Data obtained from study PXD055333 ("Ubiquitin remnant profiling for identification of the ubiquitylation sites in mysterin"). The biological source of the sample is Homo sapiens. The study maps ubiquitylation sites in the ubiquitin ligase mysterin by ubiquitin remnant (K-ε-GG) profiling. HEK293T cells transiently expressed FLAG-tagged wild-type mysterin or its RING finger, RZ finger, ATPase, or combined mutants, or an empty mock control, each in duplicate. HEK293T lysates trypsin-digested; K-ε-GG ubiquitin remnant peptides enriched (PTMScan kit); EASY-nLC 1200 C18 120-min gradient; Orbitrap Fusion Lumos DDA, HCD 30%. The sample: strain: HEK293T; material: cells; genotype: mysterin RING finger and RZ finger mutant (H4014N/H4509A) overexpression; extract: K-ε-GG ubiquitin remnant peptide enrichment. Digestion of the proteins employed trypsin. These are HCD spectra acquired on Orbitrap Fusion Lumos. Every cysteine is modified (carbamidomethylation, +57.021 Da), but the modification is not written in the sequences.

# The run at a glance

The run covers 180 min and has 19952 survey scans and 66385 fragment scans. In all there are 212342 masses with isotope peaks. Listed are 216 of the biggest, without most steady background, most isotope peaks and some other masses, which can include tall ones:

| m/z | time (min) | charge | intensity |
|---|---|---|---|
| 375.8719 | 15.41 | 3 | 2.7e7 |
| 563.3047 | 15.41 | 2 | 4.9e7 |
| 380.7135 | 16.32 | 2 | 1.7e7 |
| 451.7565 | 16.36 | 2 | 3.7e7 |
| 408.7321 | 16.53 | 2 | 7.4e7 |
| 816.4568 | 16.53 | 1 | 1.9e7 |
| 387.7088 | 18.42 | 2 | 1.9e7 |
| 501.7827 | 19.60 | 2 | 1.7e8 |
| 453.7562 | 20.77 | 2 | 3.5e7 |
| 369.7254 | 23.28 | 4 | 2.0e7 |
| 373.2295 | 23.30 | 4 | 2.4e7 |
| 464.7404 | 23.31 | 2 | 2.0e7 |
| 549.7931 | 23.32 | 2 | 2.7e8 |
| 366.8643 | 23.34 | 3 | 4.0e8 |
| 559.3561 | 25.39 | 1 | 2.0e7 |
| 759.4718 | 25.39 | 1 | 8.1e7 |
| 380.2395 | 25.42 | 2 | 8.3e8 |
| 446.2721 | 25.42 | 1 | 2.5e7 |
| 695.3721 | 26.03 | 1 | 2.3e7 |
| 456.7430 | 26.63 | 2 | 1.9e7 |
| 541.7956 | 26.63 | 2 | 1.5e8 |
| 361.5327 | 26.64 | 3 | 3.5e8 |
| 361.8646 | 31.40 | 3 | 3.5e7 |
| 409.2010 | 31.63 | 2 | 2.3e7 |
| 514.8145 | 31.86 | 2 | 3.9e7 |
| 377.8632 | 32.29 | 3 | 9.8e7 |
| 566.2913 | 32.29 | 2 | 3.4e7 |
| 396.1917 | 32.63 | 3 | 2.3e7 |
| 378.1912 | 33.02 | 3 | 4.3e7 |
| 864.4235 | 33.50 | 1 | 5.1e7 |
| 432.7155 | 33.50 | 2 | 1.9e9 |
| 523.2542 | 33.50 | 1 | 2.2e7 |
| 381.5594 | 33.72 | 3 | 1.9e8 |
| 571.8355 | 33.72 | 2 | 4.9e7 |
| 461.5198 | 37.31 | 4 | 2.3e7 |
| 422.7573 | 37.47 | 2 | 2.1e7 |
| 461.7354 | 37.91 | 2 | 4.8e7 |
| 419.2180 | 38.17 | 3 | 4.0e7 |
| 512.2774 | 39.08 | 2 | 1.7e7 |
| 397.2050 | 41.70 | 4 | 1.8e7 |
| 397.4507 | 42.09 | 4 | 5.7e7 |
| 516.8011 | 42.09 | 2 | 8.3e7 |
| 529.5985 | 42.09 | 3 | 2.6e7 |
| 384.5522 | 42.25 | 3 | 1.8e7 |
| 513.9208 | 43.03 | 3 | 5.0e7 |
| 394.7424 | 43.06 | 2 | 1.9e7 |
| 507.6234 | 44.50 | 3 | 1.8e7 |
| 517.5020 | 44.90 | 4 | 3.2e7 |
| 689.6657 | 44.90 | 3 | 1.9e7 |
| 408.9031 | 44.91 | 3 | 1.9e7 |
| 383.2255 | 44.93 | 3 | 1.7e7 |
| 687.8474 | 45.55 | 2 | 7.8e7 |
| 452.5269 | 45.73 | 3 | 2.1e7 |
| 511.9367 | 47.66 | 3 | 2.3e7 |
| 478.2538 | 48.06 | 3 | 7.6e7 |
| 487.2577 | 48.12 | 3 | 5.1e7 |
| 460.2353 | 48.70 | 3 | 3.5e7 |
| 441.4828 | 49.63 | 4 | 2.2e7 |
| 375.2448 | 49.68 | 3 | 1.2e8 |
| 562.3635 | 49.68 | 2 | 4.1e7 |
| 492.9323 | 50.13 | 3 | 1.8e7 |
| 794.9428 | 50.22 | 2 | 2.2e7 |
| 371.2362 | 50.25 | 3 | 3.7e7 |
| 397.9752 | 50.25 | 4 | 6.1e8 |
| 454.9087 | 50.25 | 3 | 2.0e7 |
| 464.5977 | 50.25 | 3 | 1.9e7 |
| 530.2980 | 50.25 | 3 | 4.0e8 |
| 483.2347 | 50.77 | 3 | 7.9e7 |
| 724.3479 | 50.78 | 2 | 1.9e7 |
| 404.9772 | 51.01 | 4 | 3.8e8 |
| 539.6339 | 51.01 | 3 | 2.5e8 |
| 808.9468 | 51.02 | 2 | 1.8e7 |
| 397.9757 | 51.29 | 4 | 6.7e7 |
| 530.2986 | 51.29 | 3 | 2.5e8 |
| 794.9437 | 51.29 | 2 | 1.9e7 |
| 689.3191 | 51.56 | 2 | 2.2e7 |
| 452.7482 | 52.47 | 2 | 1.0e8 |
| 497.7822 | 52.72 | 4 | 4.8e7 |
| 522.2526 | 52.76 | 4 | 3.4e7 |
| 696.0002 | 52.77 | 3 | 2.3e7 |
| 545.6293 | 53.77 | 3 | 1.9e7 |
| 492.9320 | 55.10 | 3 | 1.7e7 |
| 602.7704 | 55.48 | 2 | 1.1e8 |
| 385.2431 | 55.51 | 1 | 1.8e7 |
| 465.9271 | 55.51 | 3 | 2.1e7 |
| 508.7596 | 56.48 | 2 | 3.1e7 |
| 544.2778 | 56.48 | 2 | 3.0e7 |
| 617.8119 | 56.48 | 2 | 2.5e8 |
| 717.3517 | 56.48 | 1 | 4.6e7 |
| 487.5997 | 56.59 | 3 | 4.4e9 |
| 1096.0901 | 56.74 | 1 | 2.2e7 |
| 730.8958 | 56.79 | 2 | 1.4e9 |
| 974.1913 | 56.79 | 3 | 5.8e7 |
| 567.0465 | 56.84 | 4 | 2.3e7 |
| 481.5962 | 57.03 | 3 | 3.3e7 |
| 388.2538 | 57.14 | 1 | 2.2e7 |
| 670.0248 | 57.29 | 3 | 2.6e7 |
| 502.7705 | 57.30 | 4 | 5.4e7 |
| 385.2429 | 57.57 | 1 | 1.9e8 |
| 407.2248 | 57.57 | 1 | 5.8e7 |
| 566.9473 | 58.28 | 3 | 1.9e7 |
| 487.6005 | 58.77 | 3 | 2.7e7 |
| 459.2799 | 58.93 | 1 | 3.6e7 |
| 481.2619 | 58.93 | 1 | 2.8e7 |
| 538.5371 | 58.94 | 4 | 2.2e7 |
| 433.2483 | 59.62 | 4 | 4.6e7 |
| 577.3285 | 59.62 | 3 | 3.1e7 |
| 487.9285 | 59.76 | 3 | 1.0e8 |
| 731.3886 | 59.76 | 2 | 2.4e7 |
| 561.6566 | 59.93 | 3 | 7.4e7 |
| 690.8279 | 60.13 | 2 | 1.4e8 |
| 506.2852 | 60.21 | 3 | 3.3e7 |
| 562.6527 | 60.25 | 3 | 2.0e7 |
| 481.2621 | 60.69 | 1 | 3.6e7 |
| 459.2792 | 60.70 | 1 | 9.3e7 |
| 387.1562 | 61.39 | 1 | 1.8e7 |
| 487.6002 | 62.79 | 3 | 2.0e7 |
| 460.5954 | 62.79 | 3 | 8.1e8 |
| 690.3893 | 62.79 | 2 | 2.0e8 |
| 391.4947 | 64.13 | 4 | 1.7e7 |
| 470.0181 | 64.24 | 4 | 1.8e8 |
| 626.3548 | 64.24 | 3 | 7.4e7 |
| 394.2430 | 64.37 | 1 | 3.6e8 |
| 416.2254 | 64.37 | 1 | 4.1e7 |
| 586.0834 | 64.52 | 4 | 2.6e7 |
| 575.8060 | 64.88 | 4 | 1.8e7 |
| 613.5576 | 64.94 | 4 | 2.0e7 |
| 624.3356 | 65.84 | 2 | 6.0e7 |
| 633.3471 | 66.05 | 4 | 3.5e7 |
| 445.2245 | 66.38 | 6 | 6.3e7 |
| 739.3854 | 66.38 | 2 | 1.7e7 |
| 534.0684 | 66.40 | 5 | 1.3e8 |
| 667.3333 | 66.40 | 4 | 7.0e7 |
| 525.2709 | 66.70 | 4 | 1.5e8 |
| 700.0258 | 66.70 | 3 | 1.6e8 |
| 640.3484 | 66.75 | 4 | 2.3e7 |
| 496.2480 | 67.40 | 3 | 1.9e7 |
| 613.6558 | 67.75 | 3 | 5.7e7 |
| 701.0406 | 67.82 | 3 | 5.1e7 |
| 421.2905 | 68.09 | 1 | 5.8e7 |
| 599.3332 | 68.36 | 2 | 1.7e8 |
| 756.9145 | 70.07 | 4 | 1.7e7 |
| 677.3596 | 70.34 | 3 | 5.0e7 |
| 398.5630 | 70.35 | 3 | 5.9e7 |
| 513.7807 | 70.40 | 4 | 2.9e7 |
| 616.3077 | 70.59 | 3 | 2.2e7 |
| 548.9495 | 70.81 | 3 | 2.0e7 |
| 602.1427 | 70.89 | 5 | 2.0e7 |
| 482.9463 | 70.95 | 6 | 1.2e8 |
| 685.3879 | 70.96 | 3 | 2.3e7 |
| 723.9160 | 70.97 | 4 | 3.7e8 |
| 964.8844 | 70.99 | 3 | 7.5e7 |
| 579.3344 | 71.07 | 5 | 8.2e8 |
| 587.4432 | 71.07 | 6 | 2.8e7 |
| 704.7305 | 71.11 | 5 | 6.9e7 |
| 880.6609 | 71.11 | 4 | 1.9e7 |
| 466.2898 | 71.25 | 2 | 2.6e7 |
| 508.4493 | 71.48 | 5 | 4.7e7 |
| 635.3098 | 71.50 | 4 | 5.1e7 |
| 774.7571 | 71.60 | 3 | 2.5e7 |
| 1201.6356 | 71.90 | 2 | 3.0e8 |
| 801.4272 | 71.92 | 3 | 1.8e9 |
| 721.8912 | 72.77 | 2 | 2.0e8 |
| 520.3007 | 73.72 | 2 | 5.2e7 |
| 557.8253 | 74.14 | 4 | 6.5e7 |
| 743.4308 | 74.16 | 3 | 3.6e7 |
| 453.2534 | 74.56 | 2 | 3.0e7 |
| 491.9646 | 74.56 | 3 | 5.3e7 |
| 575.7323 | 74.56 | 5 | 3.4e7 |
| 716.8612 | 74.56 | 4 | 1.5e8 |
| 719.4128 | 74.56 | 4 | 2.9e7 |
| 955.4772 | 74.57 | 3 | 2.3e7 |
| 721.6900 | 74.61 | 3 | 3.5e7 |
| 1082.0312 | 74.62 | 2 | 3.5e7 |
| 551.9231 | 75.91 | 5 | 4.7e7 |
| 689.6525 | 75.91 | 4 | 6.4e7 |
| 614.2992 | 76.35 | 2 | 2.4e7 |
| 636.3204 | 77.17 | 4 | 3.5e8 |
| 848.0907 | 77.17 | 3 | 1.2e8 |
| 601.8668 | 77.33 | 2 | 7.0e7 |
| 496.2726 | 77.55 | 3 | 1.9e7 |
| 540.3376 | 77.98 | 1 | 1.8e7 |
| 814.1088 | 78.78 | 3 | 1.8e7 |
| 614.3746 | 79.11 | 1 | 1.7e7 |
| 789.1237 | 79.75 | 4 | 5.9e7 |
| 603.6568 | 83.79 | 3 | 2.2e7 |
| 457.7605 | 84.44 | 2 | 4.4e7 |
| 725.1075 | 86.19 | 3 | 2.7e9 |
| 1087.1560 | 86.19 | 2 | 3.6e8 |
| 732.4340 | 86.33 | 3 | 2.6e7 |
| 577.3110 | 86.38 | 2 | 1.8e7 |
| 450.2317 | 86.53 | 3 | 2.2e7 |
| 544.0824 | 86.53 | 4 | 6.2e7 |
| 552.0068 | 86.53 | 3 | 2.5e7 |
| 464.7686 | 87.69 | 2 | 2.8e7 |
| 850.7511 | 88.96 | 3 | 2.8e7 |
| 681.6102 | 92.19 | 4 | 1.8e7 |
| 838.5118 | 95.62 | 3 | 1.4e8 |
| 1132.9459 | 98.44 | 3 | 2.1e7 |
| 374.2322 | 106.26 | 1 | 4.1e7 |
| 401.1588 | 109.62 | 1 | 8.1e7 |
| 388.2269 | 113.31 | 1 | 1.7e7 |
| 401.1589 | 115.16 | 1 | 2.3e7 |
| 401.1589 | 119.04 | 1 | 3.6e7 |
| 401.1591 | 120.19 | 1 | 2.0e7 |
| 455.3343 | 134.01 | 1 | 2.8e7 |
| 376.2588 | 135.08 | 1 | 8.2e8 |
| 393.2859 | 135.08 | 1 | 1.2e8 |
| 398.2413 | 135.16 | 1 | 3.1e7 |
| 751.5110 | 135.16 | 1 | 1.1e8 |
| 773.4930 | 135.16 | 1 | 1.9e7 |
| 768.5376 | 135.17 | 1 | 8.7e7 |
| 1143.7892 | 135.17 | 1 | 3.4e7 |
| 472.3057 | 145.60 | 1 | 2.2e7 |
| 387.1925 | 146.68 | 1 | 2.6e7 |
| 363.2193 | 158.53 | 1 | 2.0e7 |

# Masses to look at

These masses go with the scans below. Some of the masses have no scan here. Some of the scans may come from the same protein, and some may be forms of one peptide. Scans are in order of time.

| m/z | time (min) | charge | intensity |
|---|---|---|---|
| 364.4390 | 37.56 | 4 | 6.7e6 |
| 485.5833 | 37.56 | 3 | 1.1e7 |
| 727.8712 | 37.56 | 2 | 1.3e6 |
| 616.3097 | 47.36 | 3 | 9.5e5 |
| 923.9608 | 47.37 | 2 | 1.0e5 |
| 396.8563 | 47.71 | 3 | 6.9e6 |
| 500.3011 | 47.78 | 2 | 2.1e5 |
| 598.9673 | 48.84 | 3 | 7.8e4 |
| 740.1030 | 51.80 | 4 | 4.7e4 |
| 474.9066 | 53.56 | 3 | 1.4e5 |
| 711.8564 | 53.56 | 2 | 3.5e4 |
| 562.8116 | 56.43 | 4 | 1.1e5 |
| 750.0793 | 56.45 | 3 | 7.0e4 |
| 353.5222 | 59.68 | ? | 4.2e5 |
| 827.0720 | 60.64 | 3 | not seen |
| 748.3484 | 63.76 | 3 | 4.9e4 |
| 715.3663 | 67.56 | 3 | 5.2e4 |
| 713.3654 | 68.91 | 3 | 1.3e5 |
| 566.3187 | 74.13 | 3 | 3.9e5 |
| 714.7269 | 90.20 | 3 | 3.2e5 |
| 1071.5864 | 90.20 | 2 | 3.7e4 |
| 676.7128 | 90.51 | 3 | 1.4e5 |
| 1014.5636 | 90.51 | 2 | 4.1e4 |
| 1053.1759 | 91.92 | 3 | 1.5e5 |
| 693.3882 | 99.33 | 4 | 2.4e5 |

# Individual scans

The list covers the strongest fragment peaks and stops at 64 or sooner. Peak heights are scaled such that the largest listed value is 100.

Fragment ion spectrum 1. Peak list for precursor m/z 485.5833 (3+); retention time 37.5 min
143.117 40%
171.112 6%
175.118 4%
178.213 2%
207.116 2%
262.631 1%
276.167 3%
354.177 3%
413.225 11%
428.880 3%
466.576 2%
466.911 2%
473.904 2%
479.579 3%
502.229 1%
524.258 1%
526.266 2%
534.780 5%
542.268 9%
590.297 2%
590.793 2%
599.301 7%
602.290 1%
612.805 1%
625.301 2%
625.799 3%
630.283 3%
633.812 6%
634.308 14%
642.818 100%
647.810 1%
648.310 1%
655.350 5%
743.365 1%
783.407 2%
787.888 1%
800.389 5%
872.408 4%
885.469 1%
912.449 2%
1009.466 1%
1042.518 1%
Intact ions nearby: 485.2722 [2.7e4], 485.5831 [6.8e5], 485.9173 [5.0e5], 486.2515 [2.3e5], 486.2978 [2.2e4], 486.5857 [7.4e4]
Matched peaks: 143.117: a2 | 171.112: b2 | 175.118: y1 | 207.116: y3^2 | 262.631: y4-18^2 | 276.167: y2 | 413.225: y3 | 428.880: y10^3 | 466.576: y11^3 | 466.911: y11^3 M+1 | 479.579: prec-18^3 | 524.258: y4-18 | 526.266: b5-17 | 534.780: y8^2 | 542.268: y4 | 590.297: b10^2 | 590.793: y9-17^2 | 599.301: y9^2 | 633.812: y10-18^2 | 634.308: y10-17^2 | 642.818: y10^2 | 655.350: y5 | 783.407: y6 | 800.389: b7 | 912.449: y7 | 1042.518: b9
Candidates, best first:
* GLSEREQLEHTR - 99%
From: Chromodomain-helicase-DNA-binding protein 1 (CHD1, O14646)

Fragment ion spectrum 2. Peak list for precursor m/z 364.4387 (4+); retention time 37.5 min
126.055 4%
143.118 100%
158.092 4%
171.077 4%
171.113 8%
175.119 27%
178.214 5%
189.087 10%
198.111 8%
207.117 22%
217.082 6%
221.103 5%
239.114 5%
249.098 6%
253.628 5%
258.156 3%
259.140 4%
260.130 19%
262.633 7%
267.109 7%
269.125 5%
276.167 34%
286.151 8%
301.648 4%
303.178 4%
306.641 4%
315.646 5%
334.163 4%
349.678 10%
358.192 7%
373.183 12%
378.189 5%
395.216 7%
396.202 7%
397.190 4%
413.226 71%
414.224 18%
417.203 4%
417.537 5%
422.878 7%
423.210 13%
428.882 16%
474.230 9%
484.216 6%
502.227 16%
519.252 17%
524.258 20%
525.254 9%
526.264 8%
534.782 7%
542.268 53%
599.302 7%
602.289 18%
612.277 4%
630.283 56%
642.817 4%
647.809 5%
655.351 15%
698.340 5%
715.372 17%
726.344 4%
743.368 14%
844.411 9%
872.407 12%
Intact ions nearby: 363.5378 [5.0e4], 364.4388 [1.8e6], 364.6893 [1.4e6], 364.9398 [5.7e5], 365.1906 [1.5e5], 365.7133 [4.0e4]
The same neutral mass as scan 1, at another charge and at about the same time. Recurring here: that scan's y3, y3^2, y4, y5, y8^2, y9^2, y10^2 and y10^3.
Matched peaks: 143.118: a2 | 158.092: y1-17 | 171.113: b2 | 175.119: y1 | 189.087: int. SE-28 | 198.111: y3-18^2 | 207.117: y3^2 | 217.082: int. SE | 221.103: int. HT-18 | 239.114: int. HT | 249.098: int. EH-18 | 258.156: y2-18 | 259.140: y2-17 | 262.633: y4-18^2 | 267.109: int. EH | 276.167: y2 | 286.151: int. ER | 373.183: int. SER | 395.216: y3-18 | 396.202: y3-17 | 413.226: y3 | 428.882: y10^3 | 502.227: int. SERE | 524.258: y4-18 | 526.264: b5-17 | 534.782: y8^2 | 542.268: y4 | 599.302: y9^2 | 642.817: y10^2 | 655.351: y5
Candidates, best first:
* GLSEREQLEHTR - 99%
From: Chromodomain-helicase-DNA-binding protein 1 (CHD1, O14646)

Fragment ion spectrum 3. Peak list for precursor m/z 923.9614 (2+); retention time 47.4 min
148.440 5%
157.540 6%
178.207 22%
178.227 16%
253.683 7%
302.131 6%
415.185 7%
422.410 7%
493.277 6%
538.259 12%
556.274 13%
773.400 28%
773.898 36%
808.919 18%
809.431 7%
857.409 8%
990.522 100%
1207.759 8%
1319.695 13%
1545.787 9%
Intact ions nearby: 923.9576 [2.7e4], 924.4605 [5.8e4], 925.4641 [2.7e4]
Matched peaks: 302.131: b3 | 556.274: int. PESK[+114.0429] | 773.400: y14^2 | 773.898: y14^2 M+1 | 808.919: y15^2 | 857.409: b7 | 990.522: y10 | 1319.695: y12 | 1545.787: y14
Candidates, best first:
* TEAPESK[+114.0429]PGSSSSLSLR - 90%
From: Battenin (CLN3, Q13286)

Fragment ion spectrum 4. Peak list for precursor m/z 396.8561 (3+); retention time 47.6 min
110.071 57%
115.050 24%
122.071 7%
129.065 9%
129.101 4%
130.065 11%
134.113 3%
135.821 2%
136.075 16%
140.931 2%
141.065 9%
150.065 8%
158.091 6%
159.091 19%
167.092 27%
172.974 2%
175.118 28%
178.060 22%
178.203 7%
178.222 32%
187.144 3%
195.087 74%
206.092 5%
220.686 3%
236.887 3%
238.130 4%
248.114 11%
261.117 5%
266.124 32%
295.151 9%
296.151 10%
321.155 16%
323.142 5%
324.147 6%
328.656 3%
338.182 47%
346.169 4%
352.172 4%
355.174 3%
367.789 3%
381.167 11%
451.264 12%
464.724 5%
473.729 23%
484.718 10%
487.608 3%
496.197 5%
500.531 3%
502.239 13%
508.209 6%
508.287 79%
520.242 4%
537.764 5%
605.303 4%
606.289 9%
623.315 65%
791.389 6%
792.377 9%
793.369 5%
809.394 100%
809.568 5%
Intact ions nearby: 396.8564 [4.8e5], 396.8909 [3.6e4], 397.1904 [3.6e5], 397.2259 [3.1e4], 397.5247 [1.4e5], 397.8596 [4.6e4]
Matched peaks: -
Candidates, best first: unassigned

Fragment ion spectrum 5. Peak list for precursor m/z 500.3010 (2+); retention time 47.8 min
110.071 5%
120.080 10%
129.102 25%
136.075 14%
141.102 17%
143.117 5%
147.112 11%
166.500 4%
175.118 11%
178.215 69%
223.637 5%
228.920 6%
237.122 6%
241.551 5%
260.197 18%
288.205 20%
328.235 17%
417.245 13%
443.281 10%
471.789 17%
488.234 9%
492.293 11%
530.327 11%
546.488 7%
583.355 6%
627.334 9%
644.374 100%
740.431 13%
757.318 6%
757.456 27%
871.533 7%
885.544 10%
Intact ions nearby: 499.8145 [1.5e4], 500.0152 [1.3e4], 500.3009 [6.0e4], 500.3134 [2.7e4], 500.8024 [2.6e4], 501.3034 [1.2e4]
Matched peaks: 175.118: y1 | 288.205: y2 | 328.235: a2 | 417.245: y3 | 530.327: y4 | 583.355: b4 | 644.374: y5 | 740.431: y6-17 | 757.456: y6
Candidates, best first:
* K[+114.0429]INLELR - 99%
From: Acidic leucine-rich nuclear phosphoprotein 32 family member E (ANP32E, Q9BTT0)

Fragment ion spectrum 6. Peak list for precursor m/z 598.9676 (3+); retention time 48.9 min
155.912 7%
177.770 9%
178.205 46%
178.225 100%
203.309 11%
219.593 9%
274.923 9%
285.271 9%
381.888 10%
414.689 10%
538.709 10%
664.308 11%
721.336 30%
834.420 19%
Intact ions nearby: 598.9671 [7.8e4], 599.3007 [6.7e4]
Matched peaks: 664.308: y6 | 721.336: y7 | 834.420: y8
Candidates, best first:
* QANK[+114.0429]EYLLGSTAEEK - 60%
* something else - 40%
From: Eukaryotic translation elongation factor 1 epsilon-1 (EEF1E1, O43324), if the peptide is right

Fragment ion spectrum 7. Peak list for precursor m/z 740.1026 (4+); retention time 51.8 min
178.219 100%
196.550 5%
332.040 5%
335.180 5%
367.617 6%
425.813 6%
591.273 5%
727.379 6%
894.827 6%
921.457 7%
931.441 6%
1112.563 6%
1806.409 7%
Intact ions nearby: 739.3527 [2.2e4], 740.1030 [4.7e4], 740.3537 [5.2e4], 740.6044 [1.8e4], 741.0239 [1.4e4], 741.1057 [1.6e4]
Matched peaks: 591.273: y5 | 931.441: b9 | 1112.563: y10
Candidates, best first:
* HQASSSVFSWQQEK[+114.0429]TPSHLSSNSQR - 60%
* something else - 40%
From: Centromere protein F (CENPF, P49454), if the peptide is right

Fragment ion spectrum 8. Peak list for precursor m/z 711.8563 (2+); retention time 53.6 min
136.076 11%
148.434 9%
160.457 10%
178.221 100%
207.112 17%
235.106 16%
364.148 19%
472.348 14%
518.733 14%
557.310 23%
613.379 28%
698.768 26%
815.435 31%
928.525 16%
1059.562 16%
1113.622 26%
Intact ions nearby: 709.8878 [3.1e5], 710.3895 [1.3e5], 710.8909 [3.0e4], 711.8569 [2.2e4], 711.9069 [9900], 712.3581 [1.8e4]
Matched peaks: 136.076: imm. Y | 207.112: a2 | 235.106: b2 | 364.148: b3 | 613.379: y4 | 815.435: y6 | 928.525: y7 | 1059.562: y8
Candidates, best first:
* AYEMLSDPVK[+114.0429]R - 99%
From: DnaJ homolog subfamily C member 2 (DNAJC2, Q99543)

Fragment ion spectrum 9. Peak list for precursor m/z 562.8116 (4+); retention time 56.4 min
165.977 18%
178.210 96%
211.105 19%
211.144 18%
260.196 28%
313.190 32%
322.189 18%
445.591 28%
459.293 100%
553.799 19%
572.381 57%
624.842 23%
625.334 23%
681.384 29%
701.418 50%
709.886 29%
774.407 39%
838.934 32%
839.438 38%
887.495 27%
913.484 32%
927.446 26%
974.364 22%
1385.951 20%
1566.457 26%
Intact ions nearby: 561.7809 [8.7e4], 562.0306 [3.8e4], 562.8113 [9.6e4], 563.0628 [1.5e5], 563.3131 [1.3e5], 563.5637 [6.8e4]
Matched peaks: 211.105: b2-17 | 260.196: y2 | 313.190: int. LAQ | 459.293: y4 | 572.381: y5 | 624.842: b9^2 | 681.384: b10^2 | 701.418: y6 | 709.886: b11^2 | 774.407: b12^2 | 838.934: b13^2 | 839.438: b13^2 M+1 | 887.495: y8
Candidates, best first:
* VQQM[+15.9949]HRPK[+114.0429]LIGEELAQLK - 90%
From: Ataxin-3 (ATXN3, P54252)

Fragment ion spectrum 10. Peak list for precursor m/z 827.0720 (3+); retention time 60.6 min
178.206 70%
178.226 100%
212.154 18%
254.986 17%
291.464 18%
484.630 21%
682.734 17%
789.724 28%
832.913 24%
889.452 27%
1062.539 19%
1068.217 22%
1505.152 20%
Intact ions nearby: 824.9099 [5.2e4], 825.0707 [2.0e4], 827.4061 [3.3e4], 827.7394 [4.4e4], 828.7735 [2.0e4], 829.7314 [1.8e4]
Matched peaks: 832.913: y14^2 | 889.452: y15^2 | 1062.539: y9
Candidates, best first:
* SENEK[+114.0429]LLTQMESEKENLQSK - 60%
* something else - 40%
From: Centromere protein F (CENPF, P49454), if the peptide is right

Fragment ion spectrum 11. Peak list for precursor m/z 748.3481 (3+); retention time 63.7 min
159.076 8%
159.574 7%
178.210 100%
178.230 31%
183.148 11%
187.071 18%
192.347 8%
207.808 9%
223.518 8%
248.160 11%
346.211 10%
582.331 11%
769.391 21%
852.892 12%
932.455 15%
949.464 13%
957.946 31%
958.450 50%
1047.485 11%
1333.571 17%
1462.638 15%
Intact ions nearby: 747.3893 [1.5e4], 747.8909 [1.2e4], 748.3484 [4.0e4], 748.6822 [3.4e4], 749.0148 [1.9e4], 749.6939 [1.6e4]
Matched peaks: 248.160: y2 | 769.391: y6 | 852.892: y13^2 | 932.455: y7 | 949.464: b9-18 | 957.946: y15^2 | 958.450: y15^2 M+1 | 1047.485: y8 | 1333.571: y11
Candidates, best first:
* AAGEPIK[+114.0429]EGDNDYFTCITK - 90%
From: DnaJ homolog subfamily C member 2 (DNAJC2, Q99543)

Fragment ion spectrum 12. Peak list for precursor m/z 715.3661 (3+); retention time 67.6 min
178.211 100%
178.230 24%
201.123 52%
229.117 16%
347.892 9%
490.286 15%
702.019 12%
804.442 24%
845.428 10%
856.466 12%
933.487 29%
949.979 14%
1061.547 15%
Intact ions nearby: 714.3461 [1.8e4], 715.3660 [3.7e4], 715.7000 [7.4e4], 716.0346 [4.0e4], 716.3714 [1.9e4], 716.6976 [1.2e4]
Matched peaks: 201.123: a2 | 229.117: b2 | 490.286: y4 | 804.442: y7 | 933.487: y8 | 949.979: y15-17^2 | 1061.547: y9
Candidates, best first:
* DLQEK[+114.0429]INQQENSLTLEK - 90%
From: Centromere protein F (CENPF, P49454)

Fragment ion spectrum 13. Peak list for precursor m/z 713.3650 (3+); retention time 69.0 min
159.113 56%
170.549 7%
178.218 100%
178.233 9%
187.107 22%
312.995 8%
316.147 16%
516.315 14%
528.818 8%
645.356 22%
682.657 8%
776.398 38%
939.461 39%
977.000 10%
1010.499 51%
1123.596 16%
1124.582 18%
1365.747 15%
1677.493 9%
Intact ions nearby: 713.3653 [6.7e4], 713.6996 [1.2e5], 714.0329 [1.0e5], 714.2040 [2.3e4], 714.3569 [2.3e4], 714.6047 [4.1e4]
Matched peaks: 159.113: a2 | 187.107: b2 | 316.147: b3 | 516.315: y4 | 645.356: y5 | 776.398: y6 | 939.461: y7 | 1010.499: y8 | 1123.596: y9
Candidates, best first:
* SVEVETQK[+114.0429]LAYMELQQK - 99%
From: Centromere protein F (CENPF, P49454)

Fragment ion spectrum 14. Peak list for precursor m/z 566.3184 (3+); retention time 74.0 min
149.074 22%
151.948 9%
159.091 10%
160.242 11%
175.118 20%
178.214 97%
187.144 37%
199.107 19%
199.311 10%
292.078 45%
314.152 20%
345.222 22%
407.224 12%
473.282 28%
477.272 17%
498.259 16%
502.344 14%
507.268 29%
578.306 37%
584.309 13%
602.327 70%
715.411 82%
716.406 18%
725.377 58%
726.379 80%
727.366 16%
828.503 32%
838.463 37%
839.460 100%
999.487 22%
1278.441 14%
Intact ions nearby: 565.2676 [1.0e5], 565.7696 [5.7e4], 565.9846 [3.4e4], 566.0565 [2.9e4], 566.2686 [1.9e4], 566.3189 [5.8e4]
Matched peaks: -
Candidates, best first: unknown

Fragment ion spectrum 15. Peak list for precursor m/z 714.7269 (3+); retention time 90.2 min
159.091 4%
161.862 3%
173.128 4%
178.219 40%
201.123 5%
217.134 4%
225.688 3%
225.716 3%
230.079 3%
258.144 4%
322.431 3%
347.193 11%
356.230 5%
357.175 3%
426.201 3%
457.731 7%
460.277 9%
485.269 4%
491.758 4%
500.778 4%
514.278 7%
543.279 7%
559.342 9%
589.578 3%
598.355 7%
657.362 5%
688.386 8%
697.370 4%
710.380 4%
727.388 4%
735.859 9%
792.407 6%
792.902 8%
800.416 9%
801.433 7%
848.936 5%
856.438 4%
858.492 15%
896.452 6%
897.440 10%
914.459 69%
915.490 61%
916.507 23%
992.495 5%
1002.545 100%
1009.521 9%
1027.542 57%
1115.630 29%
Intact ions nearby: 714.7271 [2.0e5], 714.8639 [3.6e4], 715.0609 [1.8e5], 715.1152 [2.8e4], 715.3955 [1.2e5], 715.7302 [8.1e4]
Matched peaks: 173.128: int. LS-28 | 201.123: int. LS | 230.079: int. DN | 258.144: y2-18 | 347.193: y3 | 356.230: b2 | 357.175: int. GGLE | 457.731: b7^2 | 460.277: y4 | 485.269: b3 | 514.278: b8^2 | 559.342: y5 | 598.355: b4 | 688.386: y6 | 792.407: b14^2 | 792.902: b14^2 M+1 | 800.416: b6 | 858.492: y8 | 896.452: b7-18 | 897.440: b7-17 | 914.459: b7 | 1002.545: y10 | 1009.521: b8-18 | 1027.542: b8 | 1115.630: y11
Candidates, best first:
* K[+114.0429]LELSDNIISGGLEVLAEK - 99%
From: Acidic leucine-rich nuclear phosphoprotein 32 family member E (ANP32E, Q9BTT0)

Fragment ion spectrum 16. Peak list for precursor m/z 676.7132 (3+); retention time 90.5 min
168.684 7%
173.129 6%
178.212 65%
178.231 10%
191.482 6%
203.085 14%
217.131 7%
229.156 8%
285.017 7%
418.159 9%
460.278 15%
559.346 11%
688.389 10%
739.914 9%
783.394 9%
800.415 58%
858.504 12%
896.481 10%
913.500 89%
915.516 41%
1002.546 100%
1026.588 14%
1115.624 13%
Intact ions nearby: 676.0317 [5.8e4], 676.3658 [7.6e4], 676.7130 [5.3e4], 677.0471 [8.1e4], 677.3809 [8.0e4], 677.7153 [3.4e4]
Against scan 15, this peptide measures about 114.04 Da lighter. Shared peaks include scan 15's y4, y5, y6, y10 and y11. Shifted by that mass: that scan's b7 to 800.415, b8 to 913.500.
Matched peaks: 460.278: y4 | 559.346: y5 | 688.389: y6 | 783.394: b7-17 | 800.415: b7 | 896.481: b8-17 | 913.500: b8 | 915.516: y9 | 1002.546: y10 | 1026.588: b9 | 1115.624: y11
Candidates, best first:
* KLELSDNIISGGLEVLAEK - 90%
From: Acidic leucine-rich nuclear phosphoprotein 32 family member E (ANP32E, Q9BTT0)

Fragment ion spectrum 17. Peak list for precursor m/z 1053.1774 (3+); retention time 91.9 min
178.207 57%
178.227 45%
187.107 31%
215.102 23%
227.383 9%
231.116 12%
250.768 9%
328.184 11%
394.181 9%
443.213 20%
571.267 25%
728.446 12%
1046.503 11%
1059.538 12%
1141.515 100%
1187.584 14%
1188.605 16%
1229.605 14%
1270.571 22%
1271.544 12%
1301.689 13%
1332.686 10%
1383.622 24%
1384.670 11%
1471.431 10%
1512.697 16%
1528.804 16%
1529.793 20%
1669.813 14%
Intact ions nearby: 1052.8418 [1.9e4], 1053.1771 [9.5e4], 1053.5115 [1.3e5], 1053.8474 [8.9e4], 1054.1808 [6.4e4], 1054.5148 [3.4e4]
Matched peaks: 187.107: a2 | 215.102: b2 | 328.184: b3 | 443.213: b4 | 571.267: y9^2 | 1141.515: y9 | 1229.605: b21^2 | 1270.571: y10 | 1383.622: y11 | 1512.697: y12
Candidates, best first:
* DVLDIEQFSTVK[+114.0429]GVELEPTDQDFYQK - 90%
From: G protein-coupled receptor kinase 6 (GRK6, P43250)

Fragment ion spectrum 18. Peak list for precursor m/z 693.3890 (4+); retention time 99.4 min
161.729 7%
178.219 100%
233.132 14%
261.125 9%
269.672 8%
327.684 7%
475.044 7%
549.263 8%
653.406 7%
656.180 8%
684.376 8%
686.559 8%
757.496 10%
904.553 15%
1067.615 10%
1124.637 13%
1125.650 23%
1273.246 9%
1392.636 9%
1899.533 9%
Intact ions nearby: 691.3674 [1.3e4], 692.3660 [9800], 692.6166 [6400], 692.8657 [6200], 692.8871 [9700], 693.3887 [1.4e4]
Matched peaks: 261.125: y4^2 | 1125.650: b10
Candidates, best first:
* KTEAKAFLHVPAKVIIGLAFDCVDK - 50%
* something else - 50%
From: Nidogen-1 (NID1, P14543), if the peptide is right

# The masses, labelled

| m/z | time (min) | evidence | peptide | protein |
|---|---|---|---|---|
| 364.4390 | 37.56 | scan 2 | GLSEREQLEHTR | CHD1 |
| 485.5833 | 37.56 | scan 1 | GLSEREQLEHTR | CHD1 |
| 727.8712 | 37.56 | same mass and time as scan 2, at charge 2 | GLSEREQLEHTR | CHD1 |
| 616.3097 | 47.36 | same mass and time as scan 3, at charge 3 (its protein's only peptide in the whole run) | TEAPESK[+114.0429]PGSSSSLSLR | CLN3 (rests on one peptide) |
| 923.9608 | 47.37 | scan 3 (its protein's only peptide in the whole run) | TEAPESK[+114.0429]PGSSSSLSLR | CLN3 (rests on one peptide) |
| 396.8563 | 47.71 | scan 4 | unlabelled | - |
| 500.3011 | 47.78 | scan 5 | K[+114.0429]INLELR | ANP32E |
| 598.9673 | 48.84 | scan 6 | QANK[+114.0429]EYLLGSTAEEK (uncertain) | EEF1E1, if the peptide is right |
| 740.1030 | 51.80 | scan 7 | HQASSSVFSWQQEK[+114.0429]TPSHLSSNSQR (uncertain) | CENPF, if the peptide is right |
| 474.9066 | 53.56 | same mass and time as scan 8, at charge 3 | AYEMLSDPVK[+114.0429]R | DNAJC2 |
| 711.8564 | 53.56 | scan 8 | AYEMLSDPVK[+114.0429]R | DNAJC2 |
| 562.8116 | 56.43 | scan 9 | VQQM[+15.9949]HRPK[+114.0429]LIGEELAQLK | ATXN3 |
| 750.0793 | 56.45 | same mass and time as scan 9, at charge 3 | VQQM[+15.9949]HRPK[+114.0429]LIGEELAQLK | ATXN3 |
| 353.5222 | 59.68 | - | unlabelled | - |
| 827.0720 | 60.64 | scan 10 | SENEK[+114.0429]LLTQMESEKENLQSK (uncertain) | CENPF, if the peptide is right |
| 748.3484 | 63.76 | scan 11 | AAGEPIK[+114.0429]EGDNDYFTCITK | DNAJC2 |
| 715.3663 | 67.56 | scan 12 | DLQEK[+114.0429]INQQENSLTLEK | CENPF |
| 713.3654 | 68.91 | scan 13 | SVEVETQK[+114.0429]LAYMELQQK | CENPF |
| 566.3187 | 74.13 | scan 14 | unlabelled | - |
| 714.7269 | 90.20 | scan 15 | K[+114.0429]LELSDNIISGGLEVLAEK | ANP32E |
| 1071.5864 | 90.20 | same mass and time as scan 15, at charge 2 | K[+114.0429]LELSDNIISGGLEVLAEK | ANP32E |
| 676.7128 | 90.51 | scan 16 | KLELSDNIISGGLEVLAEK | ANP32E |
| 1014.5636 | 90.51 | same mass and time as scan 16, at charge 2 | KLELSDNIISGGLEVLAEK | ANP32E |
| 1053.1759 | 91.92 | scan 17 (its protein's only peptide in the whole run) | DVLDIEQFSTVK[+114.0429]GVELEPTDQDFYQK | GRK6 (rests on one peptide) |
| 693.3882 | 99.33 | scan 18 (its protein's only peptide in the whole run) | KTEAKAFLHVPAKVIIGLAFDCVDK (uncertain) | NID1, if the peptide is right (rests on one peptide) |

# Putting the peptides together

- Scans 5, 15 and 16: 2 peptides of Acidic leucine-rich nuclear phosphoprotein 32 family member E (ANP32E, Q9BTT0). These scans cover residues 6-12 and 68-86 of its 268 residues.
- Scans 8 and 11: 2 peptides of DnaJ homolog subfamily C member 2 (DNAJC2, Q99543). These scans cover residues 125-154 of its 621 residues.
- Scans 12 and 13: 2 peptides of Centromere protein F (CENPF, P49454). These scans cover residues 539-555 and 690-706 of its 3114 residues. Scans 7 and 10 may belong here too.